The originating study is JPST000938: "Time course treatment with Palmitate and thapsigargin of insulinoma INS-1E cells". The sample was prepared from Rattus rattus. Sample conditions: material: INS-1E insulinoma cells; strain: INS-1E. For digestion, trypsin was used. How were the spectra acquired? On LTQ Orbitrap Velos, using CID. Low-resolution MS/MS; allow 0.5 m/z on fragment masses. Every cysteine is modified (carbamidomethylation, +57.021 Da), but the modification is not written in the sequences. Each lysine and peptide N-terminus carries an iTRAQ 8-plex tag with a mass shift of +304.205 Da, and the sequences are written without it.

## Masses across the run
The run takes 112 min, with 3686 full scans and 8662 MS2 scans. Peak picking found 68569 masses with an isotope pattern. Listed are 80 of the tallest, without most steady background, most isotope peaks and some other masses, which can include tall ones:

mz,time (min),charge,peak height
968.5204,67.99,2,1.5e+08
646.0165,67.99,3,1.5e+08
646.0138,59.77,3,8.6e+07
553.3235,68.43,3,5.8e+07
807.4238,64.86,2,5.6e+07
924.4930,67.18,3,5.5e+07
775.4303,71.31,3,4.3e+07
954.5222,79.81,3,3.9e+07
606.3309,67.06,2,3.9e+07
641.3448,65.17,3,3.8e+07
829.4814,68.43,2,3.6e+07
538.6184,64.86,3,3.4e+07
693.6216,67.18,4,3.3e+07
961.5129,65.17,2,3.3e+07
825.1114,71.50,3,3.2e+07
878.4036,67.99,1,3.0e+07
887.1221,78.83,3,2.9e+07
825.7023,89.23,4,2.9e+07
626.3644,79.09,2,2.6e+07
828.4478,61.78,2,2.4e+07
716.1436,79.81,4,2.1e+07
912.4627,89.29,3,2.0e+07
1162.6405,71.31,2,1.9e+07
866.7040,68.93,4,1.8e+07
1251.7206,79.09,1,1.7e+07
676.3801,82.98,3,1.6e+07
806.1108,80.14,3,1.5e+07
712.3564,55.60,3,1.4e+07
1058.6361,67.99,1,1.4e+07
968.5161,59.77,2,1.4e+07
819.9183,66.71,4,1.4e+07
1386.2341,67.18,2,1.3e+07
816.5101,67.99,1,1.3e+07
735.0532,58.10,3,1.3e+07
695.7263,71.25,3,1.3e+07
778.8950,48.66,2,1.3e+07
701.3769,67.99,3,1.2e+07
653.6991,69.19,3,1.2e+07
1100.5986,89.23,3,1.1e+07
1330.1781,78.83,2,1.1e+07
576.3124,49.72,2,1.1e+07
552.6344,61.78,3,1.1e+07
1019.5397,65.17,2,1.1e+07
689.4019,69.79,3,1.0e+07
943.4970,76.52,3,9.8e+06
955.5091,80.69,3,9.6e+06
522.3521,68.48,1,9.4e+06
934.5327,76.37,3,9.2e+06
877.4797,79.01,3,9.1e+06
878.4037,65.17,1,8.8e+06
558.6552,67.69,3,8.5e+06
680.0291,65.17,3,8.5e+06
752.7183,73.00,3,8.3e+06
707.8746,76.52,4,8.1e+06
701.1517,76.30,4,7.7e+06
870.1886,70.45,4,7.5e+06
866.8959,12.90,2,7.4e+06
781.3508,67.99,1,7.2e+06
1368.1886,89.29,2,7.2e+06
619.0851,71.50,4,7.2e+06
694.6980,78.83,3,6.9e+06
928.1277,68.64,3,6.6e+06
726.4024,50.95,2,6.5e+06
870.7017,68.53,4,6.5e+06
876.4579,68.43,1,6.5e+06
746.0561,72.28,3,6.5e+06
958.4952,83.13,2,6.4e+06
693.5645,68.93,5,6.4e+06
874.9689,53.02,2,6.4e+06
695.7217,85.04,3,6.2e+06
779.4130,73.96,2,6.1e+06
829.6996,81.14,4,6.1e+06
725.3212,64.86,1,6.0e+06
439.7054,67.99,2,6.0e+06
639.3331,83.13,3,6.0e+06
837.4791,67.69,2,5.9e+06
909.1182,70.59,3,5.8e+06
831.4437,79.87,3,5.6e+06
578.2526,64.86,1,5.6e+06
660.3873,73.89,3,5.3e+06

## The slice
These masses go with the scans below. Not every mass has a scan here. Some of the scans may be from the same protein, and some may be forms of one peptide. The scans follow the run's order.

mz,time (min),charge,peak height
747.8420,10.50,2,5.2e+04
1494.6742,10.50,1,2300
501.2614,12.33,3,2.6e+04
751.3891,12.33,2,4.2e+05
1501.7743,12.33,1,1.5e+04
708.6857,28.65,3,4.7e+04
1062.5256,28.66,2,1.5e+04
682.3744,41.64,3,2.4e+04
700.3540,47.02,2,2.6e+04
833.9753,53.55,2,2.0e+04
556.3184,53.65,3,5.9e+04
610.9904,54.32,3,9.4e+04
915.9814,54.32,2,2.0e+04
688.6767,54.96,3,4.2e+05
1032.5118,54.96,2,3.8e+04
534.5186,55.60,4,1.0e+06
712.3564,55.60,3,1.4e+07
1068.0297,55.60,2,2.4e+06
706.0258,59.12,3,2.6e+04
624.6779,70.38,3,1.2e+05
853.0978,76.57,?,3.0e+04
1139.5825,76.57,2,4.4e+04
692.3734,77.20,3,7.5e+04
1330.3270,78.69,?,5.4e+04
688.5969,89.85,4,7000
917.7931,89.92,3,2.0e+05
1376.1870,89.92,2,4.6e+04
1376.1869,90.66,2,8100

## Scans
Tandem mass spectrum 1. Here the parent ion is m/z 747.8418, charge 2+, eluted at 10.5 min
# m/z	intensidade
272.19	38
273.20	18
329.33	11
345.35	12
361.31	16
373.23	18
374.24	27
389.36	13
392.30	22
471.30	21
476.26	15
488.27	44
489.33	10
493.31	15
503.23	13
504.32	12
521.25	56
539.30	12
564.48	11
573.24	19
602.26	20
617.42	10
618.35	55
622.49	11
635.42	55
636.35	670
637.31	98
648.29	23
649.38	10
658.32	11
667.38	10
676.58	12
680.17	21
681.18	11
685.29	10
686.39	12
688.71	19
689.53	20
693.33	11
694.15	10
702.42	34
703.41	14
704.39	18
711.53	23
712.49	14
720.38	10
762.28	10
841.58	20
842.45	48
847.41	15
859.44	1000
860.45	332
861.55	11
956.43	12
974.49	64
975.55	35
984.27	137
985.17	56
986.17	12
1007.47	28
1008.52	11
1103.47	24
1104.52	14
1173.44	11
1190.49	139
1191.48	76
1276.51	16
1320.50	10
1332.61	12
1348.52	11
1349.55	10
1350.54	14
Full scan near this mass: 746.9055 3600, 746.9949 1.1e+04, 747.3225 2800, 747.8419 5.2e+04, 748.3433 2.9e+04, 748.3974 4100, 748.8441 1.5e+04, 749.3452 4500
Putative peptide: SEDPNCPSER
Match probability: 0.99
Other contenders: none found
Protein: Anoctamin (Ano6, A0A8I6AA94, Rattus norvegicus)
Peaks accounted for:
* 374.24 = y3-NH3+
* 392.30 = b1+
* 471.30 = y4-NH3+
* 488.27 = y4+
* 489.33 = y4+ 13C
* 521.25 = b2+
* 618.35 = b3-H2O+
* 636.35 = b3+
* 637.31 = b3+ 13C
* 648.29 = y5+
* 649.38 = y5+ 13C
* 842.45 = y7-NH3+
* 859.44 = y7+
* 860.45 = y7+ 13C
* 974.49 = y8+
* 975.55 = y8+ 13C
* 1007.47 = b6+
* 1008.52 = b6+ 13C
* 1103.47 = y9+

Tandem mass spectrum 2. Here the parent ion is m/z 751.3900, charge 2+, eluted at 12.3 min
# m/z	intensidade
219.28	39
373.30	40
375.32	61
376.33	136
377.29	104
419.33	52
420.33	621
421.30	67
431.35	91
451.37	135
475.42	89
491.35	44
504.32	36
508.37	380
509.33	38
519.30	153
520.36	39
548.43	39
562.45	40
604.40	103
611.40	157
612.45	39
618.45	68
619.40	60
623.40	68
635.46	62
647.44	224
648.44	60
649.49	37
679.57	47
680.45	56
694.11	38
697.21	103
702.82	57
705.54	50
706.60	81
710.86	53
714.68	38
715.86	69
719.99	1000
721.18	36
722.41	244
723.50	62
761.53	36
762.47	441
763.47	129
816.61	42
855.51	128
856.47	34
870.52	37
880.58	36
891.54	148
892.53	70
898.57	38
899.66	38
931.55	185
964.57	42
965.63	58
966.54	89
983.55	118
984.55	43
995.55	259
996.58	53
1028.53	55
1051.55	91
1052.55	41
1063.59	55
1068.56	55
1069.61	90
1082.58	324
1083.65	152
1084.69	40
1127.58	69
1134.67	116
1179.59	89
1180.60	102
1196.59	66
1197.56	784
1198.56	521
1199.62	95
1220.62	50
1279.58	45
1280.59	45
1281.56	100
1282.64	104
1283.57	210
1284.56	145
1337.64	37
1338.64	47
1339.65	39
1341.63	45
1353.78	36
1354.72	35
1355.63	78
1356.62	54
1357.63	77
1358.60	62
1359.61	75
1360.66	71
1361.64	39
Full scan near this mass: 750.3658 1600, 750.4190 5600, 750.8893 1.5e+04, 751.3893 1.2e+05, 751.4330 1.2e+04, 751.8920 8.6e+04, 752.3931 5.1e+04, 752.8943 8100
Putative peptide: DVQDECK
Match probability: 0.99
Other contenders: none found
Protein: Oxaloacetate tautomerase FAHD1, mitochondrial (Fahd1, Q6AYQ8, Rattus norvegicus)
Peaks accounted for:
* 420.33 = b1+
* 421.30 = b1+ 13C
* 451.37 = y1+
* 491.35 = a2+
* 519.30 = b2+
* 520.36 = b2+ 13C
* 611.40 = y2+
* 612.45 = y2+ 13C
* 647.44 = b3+
* 648.44 = b3+ 13C
* 722.41 = y3-H2O+
* 762.47 = b4+
* 763.47 = b4+ 13C
* 855.51 = y4+
* 856.47 = y4+ 13C
* 891.54 = b5+
* 892.53 = b5+ 13C
* 965.63 = y5-H2O+
* 966.54 = y5-NH3+
* 983.55 = y5+
* 984.55 = y5+ 13C
* 1051.55 = b6+
* 1052.55 = b6+ 13C
* 1082.58 = y6+
* 1083.65 = y6+ 13C

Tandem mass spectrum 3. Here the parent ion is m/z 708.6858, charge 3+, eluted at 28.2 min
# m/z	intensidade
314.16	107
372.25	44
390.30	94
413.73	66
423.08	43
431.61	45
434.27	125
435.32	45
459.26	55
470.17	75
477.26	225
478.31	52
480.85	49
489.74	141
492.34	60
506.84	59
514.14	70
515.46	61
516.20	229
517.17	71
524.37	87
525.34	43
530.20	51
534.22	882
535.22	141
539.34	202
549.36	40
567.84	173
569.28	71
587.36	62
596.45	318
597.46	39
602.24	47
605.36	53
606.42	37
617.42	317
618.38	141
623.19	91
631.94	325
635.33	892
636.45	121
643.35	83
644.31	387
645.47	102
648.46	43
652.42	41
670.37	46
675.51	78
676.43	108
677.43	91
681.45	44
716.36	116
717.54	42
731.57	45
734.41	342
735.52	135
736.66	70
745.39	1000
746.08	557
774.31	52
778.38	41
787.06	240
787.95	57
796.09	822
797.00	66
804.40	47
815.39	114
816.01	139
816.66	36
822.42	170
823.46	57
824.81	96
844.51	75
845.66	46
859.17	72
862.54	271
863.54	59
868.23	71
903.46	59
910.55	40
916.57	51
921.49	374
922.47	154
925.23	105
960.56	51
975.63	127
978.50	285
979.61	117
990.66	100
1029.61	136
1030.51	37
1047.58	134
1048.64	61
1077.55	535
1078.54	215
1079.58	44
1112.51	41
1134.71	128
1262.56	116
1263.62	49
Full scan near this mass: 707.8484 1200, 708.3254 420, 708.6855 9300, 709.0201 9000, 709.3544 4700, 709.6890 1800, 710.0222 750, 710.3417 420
Putative peptide: EDGSEVGVGGAQVTGSNTR
Match probability: 0.99
Other contenders: none found
Protein: Cullin-3 (Cul3, B5DF89, Rattus norvegicus)
Peaks accounted for:
* 372.25 = y3-H2O+
* 390.30 = y3+
* 434.27 = b1+
* 435.32 = b1+ 13C
* 459.26 = y4-H2O+
* 477.26 = y4+
* 478.31 = y4+ 13C
* 524.37 = y11++
* 534.22 = y5+
* 535.22 = y5+ 13C
* 539.34 = b8++
* 549.36 = b2+
* 567.84 = b9++
* 596.45 = b10++
* 631.94 = b11++
* 635.33 = y6+
* 636.45 = y6+ 13C
* 716.36 = y15++ or y7-H2O+
* 734.41 = y7+
* 735.52 = y7+ 13C
* 745.39 = b13++
* 787.06 = b14-H2O++
* 796.09 = b14++
* 804.40 = b5-H2O+
* 815.39 = b15-H2O++
* 822.42 = b5+
* 823.46 = b5+ 13C
* 844.51 = y8-H2O+
* 845.66 = y8-H2O+ 13C
* 862.54 = y8+
* 863.54 = y8+ 13C
* 903.46 = b6-H2O+
* 921.49 = b6+
* 922.47 = b6+ 13C
* 925.23 = b17++
* 960.56 = b7-H2O+
* 975.63 = b18++
* 978.50 = b7+
* 979.61 = b7+ 13C
* 990.66 = y10+
* 1047.58 = y11+
* 1048.64 = y11+ 13C
* 1077.55 = b8+
* 1078.54 = b8+ 13C
* 1134.71 = b9+
* 1262.56 = b11+
* 1263.62 = b11+ 13C

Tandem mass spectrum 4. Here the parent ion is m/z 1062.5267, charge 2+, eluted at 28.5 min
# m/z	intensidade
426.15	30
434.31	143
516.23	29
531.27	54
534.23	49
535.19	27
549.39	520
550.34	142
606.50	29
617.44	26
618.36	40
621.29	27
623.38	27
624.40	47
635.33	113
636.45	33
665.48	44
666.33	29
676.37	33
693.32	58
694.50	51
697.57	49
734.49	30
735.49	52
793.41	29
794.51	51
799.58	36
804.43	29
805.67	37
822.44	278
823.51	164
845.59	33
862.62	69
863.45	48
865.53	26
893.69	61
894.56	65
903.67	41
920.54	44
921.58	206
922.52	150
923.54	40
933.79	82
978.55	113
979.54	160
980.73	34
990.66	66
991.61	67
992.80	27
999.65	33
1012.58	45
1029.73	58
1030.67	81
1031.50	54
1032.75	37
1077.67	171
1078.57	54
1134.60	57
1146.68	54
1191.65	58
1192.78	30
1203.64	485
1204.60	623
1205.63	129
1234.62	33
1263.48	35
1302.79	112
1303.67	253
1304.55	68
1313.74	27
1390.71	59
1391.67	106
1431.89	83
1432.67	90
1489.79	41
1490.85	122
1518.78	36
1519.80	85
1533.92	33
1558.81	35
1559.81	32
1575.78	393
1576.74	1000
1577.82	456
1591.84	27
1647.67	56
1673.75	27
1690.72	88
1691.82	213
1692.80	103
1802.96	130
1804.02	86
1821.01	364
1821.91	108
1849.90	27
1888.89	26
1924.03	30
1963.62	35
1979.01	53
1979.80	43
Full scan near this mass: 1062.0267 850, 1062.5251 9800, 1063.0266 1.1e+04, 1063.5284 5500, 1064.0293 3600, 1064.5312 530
The same neutral mass as scan 3, at another charge and at about the same time. Shared peaks include that scan's b7+, b8+, b9+, y5+, y6+, y7+, y8+ and y10+.
Putative peptide: EDGSEVGVGGAQVTGSNTR
Match probability: 0.99
Other contenders: none found
Protein: Cullin-3 (Cul3, B5DF89, Rattus norvegicus)
Peaks accounted for:
* 434.31 = b1+
* 516.23 = y5-H2O+
* 531.27 = b2-H2O+
* 534.23 = y5+
* 549.39 = b2+
* 550.34 = b2+ 13C
* 606.50 = b3+
* 617.44 = y6-H2O+
* 618.36 = y6-NH3+
* 635.33 = y6+
* 636.45 = y6+ 13C
* 665.48 = a4+
* 693.32 = b4+
* 734.49 = y7+
* 794.51 = a5+
* 804.43 = b5-H2O+
* 822.44 = b5+
* 823.51 = b5+ 13C
* 862.62 = y8+
* 863.45 = y8+ 13C
* 921.58 = b6+
* 922.52 = b6+ 13C
* 978.55 = b7+
* 990.66 = y10+
* 1077.67 = b8+
* 1078.57 = b8+ 13C
* 1134.60 = b9+
* 1146.68 = y12+
* 1191.65 = b10+
* 1192.78 = b10+ 13C
* 1203.64 = y13+
* 1302.79 = y14+
* 1390.71 = b12+
* 1431.89 = y15+
* 1489.79 = b13+
* 1518.78 = y16+
* 1558.81 = y17-NH3+
* 1559.81 = y17-NH3+ 13C
* 1575.78 = y17+
* 1673.75 = y18-NH3+
* 1690.72 = y18+

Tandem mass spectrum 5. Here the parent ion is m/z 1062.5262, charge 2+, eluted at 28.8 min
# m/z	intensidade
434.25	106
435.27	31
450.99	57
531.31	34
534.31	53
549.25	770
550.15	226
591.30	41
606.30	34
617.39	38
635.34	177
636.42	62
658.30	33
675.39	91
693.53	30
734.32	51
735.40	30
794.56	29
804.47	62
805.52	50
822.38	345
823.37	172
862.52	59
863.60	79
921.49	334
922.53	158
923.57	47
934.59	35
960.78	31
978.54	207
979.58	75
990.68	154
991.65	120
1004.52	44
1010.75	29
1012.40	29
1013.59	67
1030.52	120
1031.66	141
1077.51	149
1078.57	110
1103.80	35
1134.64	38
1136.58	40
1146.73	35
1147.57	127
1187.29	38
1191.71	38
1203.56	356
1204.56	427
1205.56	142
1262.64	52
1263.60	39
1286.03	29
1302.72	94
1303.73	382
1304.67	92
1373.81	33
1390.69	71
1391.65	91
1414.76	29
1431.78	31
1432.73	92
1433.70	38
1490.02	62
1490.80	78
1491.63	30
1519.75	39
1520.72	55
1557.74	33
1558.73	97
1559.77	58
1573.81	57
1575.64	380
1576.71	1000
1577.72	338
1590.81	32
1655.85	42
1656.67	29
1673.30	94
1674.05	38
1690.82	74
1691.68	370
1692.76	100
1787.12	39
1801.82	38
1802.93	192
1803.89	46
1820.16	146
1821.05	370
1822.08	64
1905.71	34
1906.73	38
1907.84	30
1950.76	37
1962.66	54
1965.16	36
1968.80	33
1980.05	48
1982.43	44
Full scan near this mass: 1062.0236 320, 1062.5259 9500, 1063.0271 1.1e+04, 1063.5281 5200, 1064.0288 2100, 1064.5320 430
Same precursor as scan 4 and at about the same time. The peaks in common include that scan's y8+, y10+, y12+, y13+, y14+, y15+, y17+ and y18+.
Putative peptide: EDGSEVGVGGAQVTGSNTR
Match probability: 0.99
Other contenders: none found
Protein: Cullin-3 (Cul3, B5DF89, Rattus norvegicus)
Peaks accounted for:
* 434.25 = b1+
* 435.27 = b1+ 13C
* 531.31 = b2-H2O+
* 534.31 = y5+
* 549.25 = b2+
* 550.15 = b2+ 13C
* 606.30 = b3+
* 617.39 = y6-H2O+
* 635.34 = y6+
* 636.42 = y6+ 13C
* 675.39 = b4-H2O+
* 734.32 = y7+
* 735.40 = y7+ 13C
* 804.47 = b5-H2O+
* 822.38 = b5+
* 823.37 = b5+ 13C
* 862.52 = y8+
* 921.49 = b6+
* 922.53 = b6+ 13C
* 978.54 = b7+
* 979.58 = b7+ 13C
* 990.68 = y10+
* 991.65 = y10+ 13C
* 1030.52 = y11-NH3+
* 1077.51 = b8+
* 1078.57 = b8+ 13C
* 1134.64 = b9+
* 1146.73 = y12+
* 1191.71 = b10+
* 1203.56 = y13+
* 1262.64 = b11+
* 1263.60 = b11+ 13C
* 1302.72 = y14+
* 1390.69 = b12+
* 1414.76 = y15-NH3+
* 1431.78 = y15+
* 1557.74 = y17-H2O+
* 1558.73 = y17-NH3+
* 1559.77 = y17-NH3+ 13C
* 1573.81 = b14-NH3+
* 1575.64 = y17+
* 1590.81 = b14+
* 1690.82 = y18+

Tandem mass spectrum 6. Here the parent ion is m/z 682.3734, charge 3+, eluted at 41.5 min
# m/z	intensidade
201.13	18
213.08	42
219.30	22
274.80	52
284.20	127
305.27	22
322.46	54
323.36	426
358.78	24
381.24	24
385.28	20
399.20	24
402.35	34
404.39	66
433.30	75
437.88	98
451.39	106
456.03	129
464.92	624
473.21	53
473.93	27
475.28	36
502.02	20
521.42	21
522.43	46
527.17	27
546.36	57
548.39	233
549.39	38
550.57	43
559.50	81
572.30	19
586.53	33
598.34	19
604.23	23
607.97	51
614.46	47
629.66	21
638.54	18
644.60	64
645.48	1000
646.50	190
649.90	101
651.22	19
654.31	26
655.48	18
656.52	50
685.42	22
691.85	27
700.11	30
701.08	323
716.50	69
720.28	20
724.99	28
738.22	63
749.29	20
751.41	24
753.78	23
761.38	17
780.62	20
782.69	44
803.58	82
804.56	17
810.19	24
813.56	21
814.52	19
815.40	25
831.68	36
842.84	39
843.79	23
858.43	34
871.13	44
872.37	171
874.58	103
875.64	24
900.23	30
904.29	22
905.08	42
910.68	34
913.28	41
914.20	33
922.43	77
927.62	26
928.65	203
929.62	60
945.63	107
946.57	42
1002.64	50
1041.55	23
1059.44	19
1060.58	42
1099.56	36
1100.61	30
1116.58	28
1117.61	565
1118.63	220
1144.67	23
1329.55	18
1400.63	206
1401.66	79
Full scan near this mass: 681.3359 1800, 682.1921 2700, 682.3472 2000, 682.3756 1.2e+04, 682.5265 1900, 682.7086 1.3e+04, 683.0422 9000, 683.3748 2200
Putative peptide: QLQEAAGDPDAPPK
Match probability: 0.99
Other contenders: none found
Protein: Zinc finger TRAF-type-containing protein 1 (Zftraf1, P0DW89, Rattus norvegicus)
Peaks accounted for:
* 323.36 = y3++
* 433.30 = b1+
* 437.88 = b5++
* 451.39 = y1+
* 464.92 = y6++
* 522.43 = y7++
* 546.36 = b2+
* 548.39 = y2+
* 549.39 = y2+ 13C
* 559.50 = b8++
* 586.53 = y9++
* 607.97 = b9++
* 645.48 = y3+
* 701.08 = b11++
* 716.50 = y4+
* 803.58 = b4+
* 804.56 = b4+ 13C
* 813.56 = y5-H2O+
* 831.68 = y5+
* 874.58 = b5+
* 875.64 = b5+ 13C
* 910.68 = y6-H2O+
* 927.62 = b6-H2O+
* 928.65 = y6+
* 929.62 = y6+ 13C
* 945.63 = b6+
* 946.57 = b6+ 13C
* 1002.64 = b7+
* 1117.61 = b8+
* 1118.63 = b8+ 13C
* 1400.63 = b11+
* 1401.66 = b11+ 13C

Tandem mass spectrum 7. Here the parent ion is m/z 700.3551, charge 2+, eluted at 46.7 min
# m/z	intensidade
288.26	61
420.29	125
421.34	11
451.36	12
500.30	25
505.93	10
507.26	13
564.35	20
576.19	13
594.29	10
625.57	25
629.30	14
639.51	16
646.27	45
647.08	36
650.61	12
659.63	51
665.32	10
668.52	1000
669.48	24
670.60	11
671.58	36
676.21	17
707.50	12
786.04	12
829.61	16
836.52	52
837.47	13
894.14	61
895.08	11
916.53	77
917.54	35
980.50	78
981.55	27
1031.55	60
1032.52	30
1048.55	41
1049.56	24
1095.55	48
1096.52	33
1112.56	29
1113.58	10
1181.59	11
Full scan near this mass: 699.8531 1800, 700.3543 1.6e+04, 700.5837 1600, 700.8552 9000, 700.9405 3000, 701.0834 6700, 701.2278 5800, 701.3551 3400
Putative peptide: DSSIEM(+15.99)ELR
Match probability: 0.90
Other contenders: none found
Protein: MAX gene-associated protein (Mga, A0A8I6AGZ4, Rattus norvegicus)
Peaks accounted for:
* 288.26 = y2+
* 420.29 = b1+
* 421.34 = b1+ 13C
* 836.52 = b5+
* 837.47 = b5+ 13C
* 980.50 = y8+
* 981.55 = y8+ 13C
* 1095.55 = b7-NH3+
* 1096.52 = b7-NH3+ 13C
* 1112.56 = b7+
* 1113.58 = b7+ 13C

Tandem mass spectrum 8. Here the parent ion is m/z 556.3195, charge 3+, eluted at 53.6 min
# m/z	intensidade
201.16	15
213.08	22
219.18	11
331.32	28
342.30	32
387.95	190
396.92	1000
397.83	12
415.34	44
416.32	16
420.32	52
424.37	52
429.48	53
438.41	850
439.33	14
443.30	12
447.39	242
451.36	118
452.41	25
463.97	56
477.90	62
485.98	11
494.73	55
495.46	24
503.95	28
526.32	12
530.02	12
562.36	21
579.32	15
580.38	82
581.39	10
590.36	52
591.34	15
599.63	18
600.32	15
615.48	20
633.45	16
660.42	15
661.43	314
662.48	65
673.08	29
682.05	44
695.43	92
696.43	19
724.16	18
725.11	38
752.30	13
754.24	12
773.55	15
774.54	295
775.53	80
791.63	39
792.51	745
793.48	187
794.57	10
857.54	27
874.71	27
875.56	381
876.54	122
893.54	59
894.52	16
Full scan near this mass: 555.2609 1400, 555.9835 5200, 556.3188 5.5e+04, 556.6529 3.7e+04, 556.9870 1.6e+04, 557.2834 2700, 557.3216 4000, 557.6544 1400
Putative peptide: DLGALTPDEK
Match probability: 0.99
Other contenders: none found
Protein: RNA helicase (Dhx57, A0A0G2JZH9, Rattus norvegicus)
Peaks accounted for:
* 387.95 = b5++
* 396.92 = y4++
* 420.32 = b1+
* 429.48 = b6-H2O++
* 438.41 = b6++
* 447.39 = y5++
* 451.36 = y1+
* 452.41 = y1+ 13C
* 477.90 = b7-H2O++
* 503.95 = y6++
* 580.38 = y2+
* 581.39 = y2+ 13C
* 590.36 = b3+
* 591.34 = b3+ 13C
* 615.48 = y9-H2O++
* 661.43 = b4+
* 662.48 = b4+ 13C
* 695.43 = y3+
* 696.43 = y3+ 13C
* 774.54 = b5+
* 775.53 = b5+ 13C
* 792.51 = y4+
* 793.48 = y4+ 13C
* 857.54 = b6-H2O+
* 875.56 = b6+
* 876.54 = b6+ 13C
* 893.54 = y5+
* 894.52 = y5+ 13C

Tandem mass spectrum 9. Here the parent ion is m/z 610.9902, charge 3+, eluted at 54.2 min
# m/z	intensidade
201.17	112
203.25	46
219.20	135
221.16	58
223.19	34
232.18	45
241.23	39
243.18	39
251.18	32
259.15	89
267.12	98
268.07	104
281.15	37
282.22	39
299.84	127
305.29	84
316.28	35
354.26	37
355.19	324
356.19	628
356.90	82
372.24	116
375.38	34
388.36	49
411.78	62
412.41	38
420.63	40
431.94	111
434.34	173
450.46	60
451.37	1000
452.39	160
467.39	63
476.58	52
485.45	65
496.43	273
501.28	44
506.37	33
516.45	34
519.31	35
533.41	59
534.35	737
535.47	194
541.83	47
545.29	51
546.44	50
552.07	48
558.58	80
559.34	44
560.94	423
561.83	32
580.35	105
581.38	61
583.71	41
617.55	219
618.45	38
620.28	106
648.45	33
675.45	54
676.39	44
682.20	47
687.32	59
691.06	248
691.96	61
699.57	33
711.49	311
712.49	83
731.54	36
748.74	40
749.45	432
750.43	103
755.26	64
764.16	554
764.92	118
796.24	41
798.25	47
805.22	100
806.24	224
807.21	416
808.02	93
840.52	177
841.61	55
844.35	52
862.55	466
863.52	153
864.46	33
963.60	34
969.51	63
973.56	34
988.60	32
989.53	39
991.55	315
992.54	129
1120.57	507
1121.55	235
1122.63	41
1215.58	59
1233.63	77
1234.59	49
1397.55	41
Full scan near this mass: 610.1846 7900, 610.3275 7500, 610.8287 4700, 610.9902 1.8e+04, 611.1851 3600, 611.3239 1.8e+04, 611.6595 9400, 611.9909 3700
Putative peptide: EGEELEELM(+15.99)K
Match probability: 0.99
Other contenders: none found
Protein: Plastin 1 (Pls1, A0A0G2QC04, Rattus norvegicus)
Peaks accounted for:
* 299.84 = y2++
* 356.19 = y3++
* 431.94 = b5++
* 434.34 = b1+
* 451.37 = y1+
* 452.39 = y1+ 13C
* 485.45 = y5++
* 496.43 = b6++
* 541.83 = y6++
* 560.94 = b7++
* 580.35 = y2-H2O+
* 617.55 = b8++
* 620.28 = b3+
* 691.06 = b9++
* 699.57 = y9++
* 711.49 = y3+
* 712.49 = y3+ 13C
* 749.45 = b4+
* 750.43 = b4+ 13C
* 840.52 = y4+
* 841.61 = y4+ 13C
* 862.55 = b5+
* 863.52 = b5+ 13C
* 969.51 = y5+
* 973.56 = b6-H2O+
* 991.55 = b6+
* 992.54 = b6+ 13C
* 1120.57 = b7+
* 1121.55 = b7+ 13C
* 1233.63 = b8+
* 1234.59 = b8+ 13C

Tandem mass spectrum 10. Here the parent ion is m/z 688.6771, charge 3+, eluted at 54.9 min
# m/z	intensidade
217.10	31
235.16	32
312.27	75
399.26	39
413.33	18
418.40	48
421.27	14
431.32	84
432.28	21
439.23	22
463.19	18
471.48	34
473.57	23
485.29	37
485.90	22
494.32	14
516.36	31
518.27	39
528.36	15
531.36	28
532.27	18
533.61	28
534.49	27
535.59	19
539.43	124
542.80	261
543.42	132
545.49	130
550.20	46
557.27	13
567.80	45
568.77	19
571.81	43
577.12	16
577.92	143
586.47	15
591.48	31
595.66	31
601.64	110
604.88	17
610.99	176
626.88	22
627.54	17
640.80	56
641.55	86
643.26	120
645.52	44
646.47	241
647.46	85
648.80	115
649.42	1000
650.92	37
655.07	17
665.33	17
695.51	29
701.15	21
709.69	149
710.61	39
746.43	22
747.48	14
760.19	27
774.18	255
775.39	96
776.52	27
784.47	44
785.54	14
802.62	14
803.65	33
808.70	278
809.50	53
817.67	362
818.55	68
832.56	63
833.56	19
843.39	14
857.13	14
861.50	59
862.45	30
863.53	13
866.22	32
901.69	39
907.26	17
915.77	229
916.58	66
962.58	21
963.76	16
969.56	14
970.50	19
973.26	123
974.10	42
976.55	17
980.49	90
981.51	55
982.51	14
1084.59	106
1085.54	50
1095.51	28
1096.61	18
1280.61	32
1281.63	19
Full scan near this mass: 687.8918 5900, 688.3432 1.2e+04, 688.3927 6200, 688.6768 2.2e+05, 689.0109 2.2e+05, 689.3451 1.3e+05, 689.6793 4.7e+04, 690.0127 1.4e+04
Putative peptide: LLDEGHDPVHESPVDT
Match probability: 0.99
Other contenders: none found
Protein: Secretogranin-1 (Chgb, O35314, Rattus norvegicus)
Peaks accounted for:
* 217.10 = y2-H2O+
* 235.16 = y2+
* 418.40 = b1+
* 431.32 = y4+
* 432.28 = y4+ 13C
* 485.29 = b6++
* 518.27 = y5+
* 531.36 = b2+
* 539.43 = y10-H2O++ or b12-H2O+++
* 542.80 = b7++
* 545.49 = b12+++
* 577.92 = b13+++
* 591.48 = b8++
* 610.99 = b14+++
* 640.80 = b9++
* 645.52 = y12++
* 646.47 = b3+
* 649.42 = b15+++
* 709.69 = b10++ or y13++
* 774.18 = b11++
* 784.47 = y7+
* 785.54 = y7+ 13C
* 808.70 = b12-H2O++
* 817.67 = b12++
* 832.56 = b5+
* 833.56 = b5+ 13C
* 866.22 = b13++
* 915.77 = b14++
* 973.26 = b15++
* 980.49 = y9+
* 981.51 = y9+ 13C
* 1084.59 = b7+
* 1085.54 = b7+ 13C
* 1095.51 = y10+
* 1096.61 = y10+ 13C

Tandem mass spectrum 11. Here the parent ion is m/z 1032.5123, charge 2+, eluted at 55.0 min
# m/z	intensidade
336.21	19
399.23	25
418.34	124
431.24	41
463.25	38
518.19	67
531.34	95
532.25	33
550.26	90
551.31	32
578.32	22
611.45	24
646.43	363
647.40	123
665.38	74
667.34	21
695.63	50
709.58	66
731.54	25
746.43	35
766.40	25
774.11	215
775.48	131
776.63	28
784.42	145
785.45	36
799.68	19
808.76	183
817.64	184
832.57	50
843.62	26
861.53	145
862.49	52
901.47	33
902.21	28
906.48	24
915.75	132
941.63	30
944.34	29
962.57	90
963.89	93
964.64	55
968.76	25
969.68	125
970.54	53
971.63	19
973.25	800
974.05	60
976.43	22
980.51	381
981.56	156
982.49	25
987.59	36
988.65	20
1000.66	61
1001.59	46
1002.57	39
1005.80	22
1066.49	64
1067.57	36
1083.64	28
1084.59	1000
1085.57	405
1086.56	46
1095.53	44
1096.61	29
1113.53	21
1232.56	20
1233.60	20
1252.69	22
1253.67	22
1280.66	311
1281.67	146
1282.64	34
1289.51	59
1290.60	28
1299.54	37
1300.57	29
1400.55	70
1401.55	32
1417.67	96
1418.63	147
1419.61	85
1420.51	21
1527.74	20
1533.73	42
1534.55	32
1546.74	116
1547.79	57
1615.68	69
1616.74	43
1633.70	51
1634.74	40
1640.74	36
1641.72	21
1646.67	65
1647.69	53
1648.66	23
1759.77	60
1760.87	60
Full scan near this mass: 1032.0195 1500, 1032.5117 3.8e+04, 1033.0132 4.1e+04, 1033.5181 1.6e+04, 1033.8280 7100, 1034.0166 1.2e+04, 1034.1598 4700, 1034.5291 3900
The same neutral mass as scan 10, at another charge and at about the same time. Shared peaks include that scan's b12++, b14++, b15++, y4+, y5+, y7+, y9+ and y10+.
Putative peptide: LLDEGHDPVHESPVDT
Match probability: 0.99
Other contenders: none found
Protein: Secretogranin-1 (Chgb, O35314, Rattus norvegicus)
Peaks accounted for:
* 418.34 = b1+
* 431.24 = y4+
* 518.19 = y5+
* 531.34 = b2+
* 532.25 = b2+ 13C
* 646.43 = b3+
* 766.40 = y7-H2O+
* 774.11 = b11++
* 775.48 = b4+
* 776.63 = b4+ 13C
* 784.42 = y7+
* 785.45 = y7+ 13C
* 817.64 = b12++
* 832.57 = b5+
* 915.75 = b14++
* 941.63 = a6+
* 962.57 = y9-H2O+
* 969.68 = b6+
* 970.54 = b6+ 13C
* 973.25 = b15++
* 980.51 = y9+
* 981.56 = y9+ 13C
* 1066.49 = b7-H2O+
* 1084.59 = b7+
* 1085.57 = b7+ 13C
* 1095.53 = y10+
* 1096.61 = y10+ 13C
* 1232.56 = y11+
* 1252.69 = a9+
* 1280.66 = b9+
* 1281.67 = b9+ 13C
* 1289.51 = y12+
* 1290.60 = y12+ 13C
* 1400.55 = y13-H2O+
* 1401.55 = y13-H2O+ 13C
* 1417.67 = b10+
* 1418.63 = y13+
* 1419.61 = y13+ 13C
* 1533.73 = y14+
* 1534.55 = y14+ 13C
* 1546.74 = b11+
* 1547.79 = b11+ 13C
* 1633.70 = b12+
* 1634.74 = b12+ 13C
* 1646.67 = y15+
* 1647.69 = y15+ 13C

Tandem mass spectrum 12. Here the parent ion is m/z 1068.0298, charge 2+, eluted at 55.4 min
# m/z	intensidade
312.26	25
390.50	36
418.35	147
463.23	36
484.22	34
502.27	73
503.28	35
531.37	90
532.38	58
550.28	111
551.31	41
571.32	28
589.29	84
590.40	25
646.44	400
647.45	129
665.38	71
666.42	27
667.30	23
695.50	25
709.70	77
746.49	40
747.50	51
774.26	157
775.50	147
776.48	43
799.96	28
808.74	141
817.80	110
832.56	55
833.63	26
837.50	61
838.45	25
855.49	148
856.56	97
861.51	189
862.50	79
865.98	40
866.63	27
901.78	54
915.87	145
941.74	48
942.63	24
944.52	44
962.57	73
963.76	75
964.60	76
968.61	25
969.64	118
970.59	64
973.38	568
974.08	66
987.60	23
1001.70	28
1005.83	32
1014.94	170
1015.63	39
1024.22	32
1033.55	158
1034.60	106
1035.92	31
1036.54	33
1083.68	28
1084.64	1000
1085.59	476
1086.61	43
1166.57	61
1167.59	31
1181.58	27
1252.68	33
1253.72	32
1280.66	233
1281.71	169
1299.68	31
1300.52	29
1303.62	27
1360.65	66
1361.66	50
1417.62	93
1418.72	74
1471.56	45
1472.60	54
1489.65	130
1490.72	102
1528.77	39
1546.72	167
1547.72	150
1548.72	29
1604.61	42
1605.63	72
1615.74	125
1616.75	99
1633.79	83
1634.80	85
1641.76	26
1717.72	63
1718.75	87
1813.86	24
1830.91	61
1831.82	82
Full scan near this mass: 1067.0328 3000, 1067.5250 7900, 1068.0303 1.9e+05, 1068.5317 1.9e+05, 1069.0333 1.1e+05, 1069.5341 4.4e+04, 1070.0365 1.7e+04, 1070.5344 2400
Relative to scan 11, the neutral mass is about 71.03 Da heavier. Shared peaks include scan 11's b4+, b5+, b6+, b7+, b9+, b11+, b12+ and b15++. Shifted by that mass: that scan's y4+ to 502.27 (y5+ here), y5+ to 589.29 (y6+ here), y7+ to 855.49 (y8+ here), y10+ to 1166.57 (y11+ here), y11+ to 1303.62 (y12+ here).
Putative peptide: LLDEGHDPVHESPVDTA
Match probability: 0.99
Other contenders: none found
Protein: Secretogranin-1 (Chgb, O35314, Rattus norvegicus)
Peaks accounted for:
* 418.35 = b1+
* 484.22 = y5-H2O+
* 502.27 = y5+
* 531.37 = b2+
* 571.32 = y6-H2O+
* 589.29 = y6+
* 590.40 = y6+ 13C
* 646.44 = b3+
* 647.45 = b3+ 13C
* 747.50 = a4+
* 775.50 = b4+
* 776.48 = b4+ 13C
* 832.56 = b5+
* 833.63 = b5+ 13C
* 837.50 = y8-H2O+
* 838.45 = y8-H2O+ 13C
* 855.49 = y8+
* 856.56 = y8+ 13C
* 969.64 = b6+
* 970.59 = b6+ 13C
* 973.38 = b15++
* 1033.55 = y10-H2O+
* 1034.60 = y10-H2O+ 13C
* 1084.64 = b7+
* 1085.59 = b7+ 13C
* 1166.57 = y11+
* 1167.59 = y11+ 13C
* 1181.58 = b8+
* 1280.66 = b9+
* 1281.71 = b9+ 13C
* 1303.62 = y12+
* 1360.65 = y13+
* 1361.66 = y13+ 13C
* 1489.65 = y14+
* 1490.72 = y14+ 13C
* 1528.77 = b11-H2O+
* 1546.72 = b11+
* 1547.72 = b11+ 13C
* 1633.79 = b12+
* 1634.80 = b12+ 13C
* 1717.72 = y16+

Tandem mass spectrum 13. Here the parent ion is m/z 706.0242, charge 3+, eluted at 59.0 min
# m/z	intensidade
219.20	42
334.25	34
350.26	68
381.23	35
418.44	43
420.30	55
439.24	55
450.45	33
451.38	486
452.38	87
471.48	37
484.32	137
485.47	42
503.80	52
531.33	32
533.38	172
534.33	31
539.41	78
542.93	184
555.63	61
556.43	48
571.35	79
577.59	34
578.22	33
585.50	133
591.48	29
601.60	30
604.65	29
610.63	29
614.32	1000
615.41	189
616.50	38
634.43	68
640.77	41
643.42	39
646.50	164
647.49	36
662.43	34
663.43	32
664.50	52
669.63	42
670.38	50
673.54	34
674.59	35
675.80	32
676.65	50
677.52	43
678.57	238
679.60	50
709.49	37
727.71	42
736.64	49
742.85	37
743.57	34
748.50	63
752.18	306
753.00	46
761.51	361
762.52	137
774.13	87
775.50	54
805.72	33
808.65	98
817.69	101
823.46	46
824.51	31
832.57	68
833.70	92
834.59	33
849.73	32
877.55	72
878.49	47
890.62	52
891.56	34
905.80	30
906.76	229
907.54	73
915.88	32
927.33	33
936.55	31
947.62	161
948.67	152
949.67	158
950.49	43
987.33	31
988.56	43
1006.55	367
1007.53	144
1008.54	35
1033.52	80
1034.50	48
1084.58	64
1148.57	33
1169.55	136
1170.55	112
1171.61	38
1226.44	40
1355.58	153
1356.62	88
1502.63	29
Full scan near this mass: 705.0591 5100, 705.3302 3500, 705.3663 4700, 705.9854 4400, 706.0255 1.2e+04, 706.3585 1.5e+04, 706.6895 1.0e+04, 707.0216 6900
Putative peptide: DITNEEYGEFYK
Match probability: 0.99
Other contenders: none found
Protein: Heat shock protein HSP 90-alpha (Hsp90aa1, P82995, Rattus norvegicus)
Peaks accounted for:
* 420.30 = b1+
* 451.38 = y1+
* 452.38 = y1+ 13C
* 503.80 = b6++
* 533.38 = b2+
* 534.33 = b2+ 13C
* 585.50 = b7++
* 634.43 = b3+
* 678.57 = b9++
* 748.50 = b4+
* 752.18 = b10++
* 761.51 = y3+
* 762.52 = y3+ 13C
* 833.70 = b11++
* 877.55 = b5+
* 878.49 = b5+ 13C
* 890.62 = y4+
* 891.56 = y4+ 13C
* 947.62 = y5+
* 988.56 = b6-H2O+
* 1006.55 = b6+
* 1007.53 = b6+ 13C
* 1169.55 = b7+
* 1170.55 = b7+ 13C
* 1355.58 = b9+
* 1356.62 = b9+ 13C

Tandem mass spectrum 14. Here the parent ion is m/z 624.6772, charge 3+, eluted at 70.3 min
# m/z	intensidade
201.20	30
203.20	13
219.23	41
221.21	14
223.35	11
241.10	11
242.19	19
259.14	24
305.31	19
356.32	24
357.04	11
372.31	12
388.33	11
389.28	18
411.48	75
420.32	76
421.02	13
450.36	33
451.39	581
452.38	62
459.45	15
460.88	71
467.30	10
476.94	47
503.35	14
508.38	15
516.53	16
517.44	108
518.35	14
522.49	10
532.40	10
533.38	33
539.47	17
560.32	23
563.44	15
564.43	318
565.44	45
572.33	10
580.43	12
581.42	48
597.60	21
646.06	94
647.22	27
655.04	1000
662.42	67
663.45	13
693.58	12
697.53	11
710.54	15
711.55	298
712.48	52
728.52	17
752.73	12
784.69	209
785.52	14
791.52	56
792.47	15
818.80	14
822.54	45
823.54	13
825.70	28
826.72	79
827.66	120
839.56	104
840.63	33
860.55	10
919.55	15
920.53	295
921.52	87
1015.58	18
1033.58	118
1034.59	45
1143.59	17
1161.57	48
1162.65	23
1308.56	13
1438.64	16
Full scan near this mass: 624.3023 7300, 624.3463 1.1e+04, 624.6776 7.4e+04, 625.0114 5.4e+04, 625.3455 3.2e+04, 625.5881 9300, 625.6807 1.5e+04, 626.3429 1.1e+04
Putative peptide: DLEEEIQM(+15.99)LK
Match probability: 0.99
Other contenders: none found
Protein: ELKS/Rab6-interacting/CAST family member 1 (Erc1, Q811U3, Rattus norvegicus)
Peaks accounted for:
* 356.32 = y3++
* 420.32 = b1+
* 451.39 = y1+
* 452.38 = y1+ 13C
* 460.88 = b5++
* 476.94 = y5++
* 517.44 = b6++
* 533.38 = b2+
* 564.43 = y2+
* 565.44 = y2+ 13C
* 581.42 = b7++
* 646.06 = b8-H2O++
* 655.04 = b8++
* 662.42 = b3+
* 663.45 = b3+ 13C
* 711.55 = y3+ or b9++
* 791.52 = b4+
* 792.47 = b4+ 13C
* 822.54 = y4-NH3+
* 823.54 = y4-NH3+ 13C
* 839.56 = y4+
* 840.63 = y4+ 13C
* 920.53 = b5+
* 921.52 = b5+ 13C
* 1033.58 = b6+
* 1034.59 = b6+ 13C
* 1161.57 = b7+
* 1162.65 = b7+ 13C

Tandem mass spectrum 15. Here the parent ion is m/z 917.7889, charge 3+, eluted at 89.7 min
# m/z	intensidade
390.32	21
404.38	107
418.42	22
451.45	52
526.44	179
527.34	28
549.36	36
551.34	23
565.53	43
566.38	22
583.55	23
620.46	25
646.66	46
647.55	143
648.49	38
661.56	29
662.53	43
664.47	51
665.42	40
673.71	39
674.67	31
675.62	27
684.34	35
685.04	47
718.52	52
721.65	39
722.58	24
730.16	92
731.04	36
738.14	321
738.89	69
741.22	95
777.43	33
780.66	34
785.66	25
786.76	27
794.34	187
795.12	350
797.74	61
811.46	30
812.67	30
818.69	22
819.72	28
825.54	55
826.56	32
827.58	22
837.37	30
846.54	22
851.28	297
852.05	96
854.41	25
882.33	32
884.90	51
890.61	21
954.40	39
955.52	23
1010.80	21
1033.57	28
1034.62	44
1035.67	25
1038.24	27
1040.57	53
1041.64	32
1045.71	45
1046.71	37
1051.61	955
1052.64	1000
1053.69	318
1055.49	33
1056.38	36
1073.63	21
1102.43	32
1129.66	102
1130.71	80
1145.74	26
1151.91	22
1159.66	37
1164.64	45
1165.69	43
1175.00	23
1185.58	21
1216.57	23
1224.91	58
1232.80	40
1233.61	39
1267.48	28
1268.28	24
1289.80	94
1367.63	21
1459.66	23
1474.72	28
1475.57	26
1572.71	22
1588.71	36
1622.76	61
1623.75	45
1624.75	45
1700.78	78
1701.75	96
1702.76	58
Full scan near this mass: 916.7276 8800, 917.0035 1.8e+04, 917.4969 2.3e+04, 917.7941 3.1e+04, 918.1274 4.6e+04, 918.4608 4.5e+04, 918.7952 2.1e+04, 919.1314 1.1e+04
Putative peptide: VFIM(+31.99)DNCEELIPEYLNFIR
Match probability: 0.90
Other contenders: none found
Protein: Heat shock protein HSP 90-alpha (Hsp90aa1, P82995, Rattus norvegicus)
Peaks accounted for:
* 404.38 = b1+
* 526.44 = y8++
* 549.36 = y4+
* 551.34 = b2+
* 647.55 = b3-NH3+
* 648.49 = b3-NH3+ 13C
* 662.53 = y5+
* 664.47 = b3+
* 738.14 = b9++
* 794.34 = b10++
* 825.54 = y6+
* 826.56 = y6+ 13C
* 851.28 = b11++
* 1033.57 = y8-H2O+
* 1051.61 = y8+
* 1164.64 = y9+
* 1216.57 = b7+
* 1474.72 = b9+
* 1475.57 = b9+ 13C
* 1700.78 = b11+
* 1701.75 = b11+ 13C

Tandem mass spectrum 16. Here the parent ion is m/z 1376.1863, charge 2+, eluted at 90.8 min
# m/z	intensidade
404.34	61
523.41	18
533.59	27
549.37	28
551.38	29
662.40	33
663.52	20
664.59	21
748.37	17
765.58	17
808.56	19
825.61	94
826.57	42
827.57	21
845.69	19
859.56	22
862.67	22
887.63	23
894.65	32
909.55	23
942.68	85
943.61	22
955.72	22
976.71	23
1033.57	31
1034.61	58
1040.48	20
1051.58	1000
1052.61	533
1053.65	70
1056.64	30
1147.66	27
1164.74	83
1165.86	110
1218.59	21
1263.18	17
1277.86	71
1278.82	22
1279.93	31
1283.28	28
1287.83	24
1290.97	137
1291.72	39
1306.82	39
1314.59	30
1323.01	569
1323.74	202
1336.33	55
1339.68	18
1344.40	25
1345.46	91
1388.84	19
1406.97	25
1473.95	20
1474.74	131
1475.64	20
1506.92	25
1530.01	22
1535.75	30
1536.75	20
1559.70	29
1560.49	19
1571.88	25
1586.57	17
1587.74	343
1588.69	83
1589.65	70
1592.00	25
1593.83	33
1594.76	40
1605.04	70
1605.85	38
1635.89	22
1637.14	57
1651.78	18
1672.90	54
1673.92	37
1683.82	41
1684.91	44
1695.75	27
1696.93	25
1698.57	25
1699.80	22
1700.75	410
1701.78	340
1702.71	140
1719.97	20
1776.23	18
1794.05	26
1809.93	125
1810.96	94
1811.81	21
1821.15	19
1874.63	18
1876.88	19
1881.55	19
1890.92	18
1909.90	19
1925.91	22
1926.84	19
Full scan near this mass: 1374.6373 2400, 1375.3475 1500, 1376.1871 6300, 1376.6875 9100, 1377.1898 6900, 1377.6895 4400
Same neutral mass as scan 15, at another charge. Shared peaks include scan 15's b3+, b9+, b11+, y4+, y5+, y6+, y8+ and y9+.
Putative peptide: VFIM(+31.99)DNCEELIPEYLNFIR
Match probability: 0.90
Other contenders: none found
Protein: Heat shock protein HSP 90-alpha (Hsp90aa1, P82995, Rattus norvegicus)
Peaks accounted for:
* 404.34 = b1+
* 523.41 = a2+
* 549.37 = y4+
* 551.38 = b2+
* 662.40 = y5+
* 664.59 = b3+
* 825.61 = y6+
* 826.57 = y6+ 13C
* 827.57 = b4+
* 942.68 = b5+
* 943.61 = b5+ 13C
* 1033.57 = y8-H2O+
* 1034.61 = y8-NH3+
* 1051.58 = y8+
* 1052.61 = y8+ 13C
* 1056.64 = b6+
* 1147.66 = y9-NH3+
* 1164.74 = y9+
* 1165.86 = y18-H2O++
* 1277.86 = y10+
* 1278.82 = y10+ 13C
* 1388.84 = y11-H2O+
* 1406.97 = y11+
* 1474.74 = b9+
* 1475.64 = b9+ 13C
* 1587.74 = b10+
* 1588.69 = b10+ 13C
* 1672.90 = a11+
* 1683.82 = b11-NH3+
* 1684.91 = b11-NH3+ 13C
* 1700.75 = b11+
* 1701.78 = b11+ 13C
* 1809.93 = y14+
* 1810.96 = y14+ 13C
* 1909.90 = b13-NH3+

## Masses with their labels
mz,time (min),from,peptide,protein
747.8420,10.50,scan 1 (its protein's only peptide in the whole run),SEDPNCPSER,Ano6 (rests on one peptide)
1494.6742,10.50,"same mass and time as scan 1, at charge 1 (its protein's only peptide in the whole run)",SEDPNCPSER,Ano6 (rests on one peptide)
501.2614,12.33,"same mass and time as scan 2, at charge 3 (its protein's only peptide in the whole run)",DVQDECK,Fahd1 (rests on one peptide)
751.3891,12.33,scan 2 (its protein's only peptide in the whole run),DVQDECK,Fahd1 (rests on one peptide)
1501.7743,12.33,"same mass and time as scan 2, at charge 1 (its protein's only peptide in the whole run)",DVQDECK,Fahd1 (rests on one peptide)
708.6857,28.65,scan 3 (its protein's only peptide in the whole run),EDGSEVGVGGAQVTGSNTR,Cul3 (rests on one peptide)
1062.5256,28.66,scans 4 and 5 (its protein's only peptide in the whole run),EDGSEVGVGGAQVTGSNTR,Cul3 (rests on one peptide)
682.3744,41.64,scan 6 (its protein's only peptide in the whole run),QLQEAAGDPDAPPK,Zftraf1 (rests on one peptide)
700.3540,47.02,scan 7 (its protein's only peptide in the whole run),DSSIEM(+15.99)ELR,Mga (rests on one peptide)
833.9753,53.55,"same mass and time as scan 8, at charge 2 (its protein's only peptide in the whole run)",DLGALTPDEK,Dhx57 (rests on one peptide)
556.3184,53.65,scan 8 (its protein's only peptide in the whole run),DLGALTPDEK,Dhx57 (rests on one peptide)
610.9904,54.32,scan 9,EGEELEELM(+15.99)K,Pls1
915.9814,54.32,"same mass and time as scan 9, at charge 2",EGEELEELM(+15.99)K,Pls1
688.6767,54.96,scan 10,LLDEGHDPVHESPVDT,Chgb
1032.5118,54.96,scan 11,LLDEGHDPVHESPVDT,Chgb
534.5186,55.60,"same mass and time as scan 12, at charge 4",LLDEGHDPVHESPVDTA,Chgb
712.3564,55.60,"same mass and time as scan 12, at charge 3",LLDEGHDPVHESPVDTA,Chgb
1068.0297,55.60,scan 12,LLDEGHDPVHESPVDTA,Chgb
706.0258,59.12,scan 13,DITNEEYGEFYK,Hsp90aa1
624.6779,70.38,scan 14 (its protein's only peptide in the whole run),DLEEEIQM(+15.99)LK,Erc1 (rests on one peptide)
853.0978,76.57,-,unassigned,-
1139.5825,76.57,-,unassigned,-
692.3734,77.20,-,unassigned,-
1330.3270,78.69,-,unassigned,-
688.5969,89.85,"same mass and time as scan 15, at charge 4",VFIM(+31.99)DNCEELIPEYLNFIR,Hsp90aa1
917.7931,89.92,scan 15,VFIM(+31.99)DNCEELIPEYLNFIR,Hsp90aa1
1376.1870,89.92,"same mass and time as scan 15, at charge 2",VFIM(+31.99)DNCEELIPEYLNFIR,Hsp90aa1
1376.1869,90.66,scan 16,VFIM(+31.99)DNCEELIPEYLNFIR,Hsp90aa1

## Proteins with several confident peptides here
- Scans 10, 11 and 12: 2 peptides of Secretogranin-1 (Chgb, O35314, Rattus norvegicus). These scans cover residues 435-451 of its 675 residues.
- Scans 13, 15 and 16: 2 peptides of Heat shock protein HSP 90-alpha (Hsp90aa1, P82995, Rattus norvegicus). These scans cover residues 304-315 and 369-387 of its 733 residues.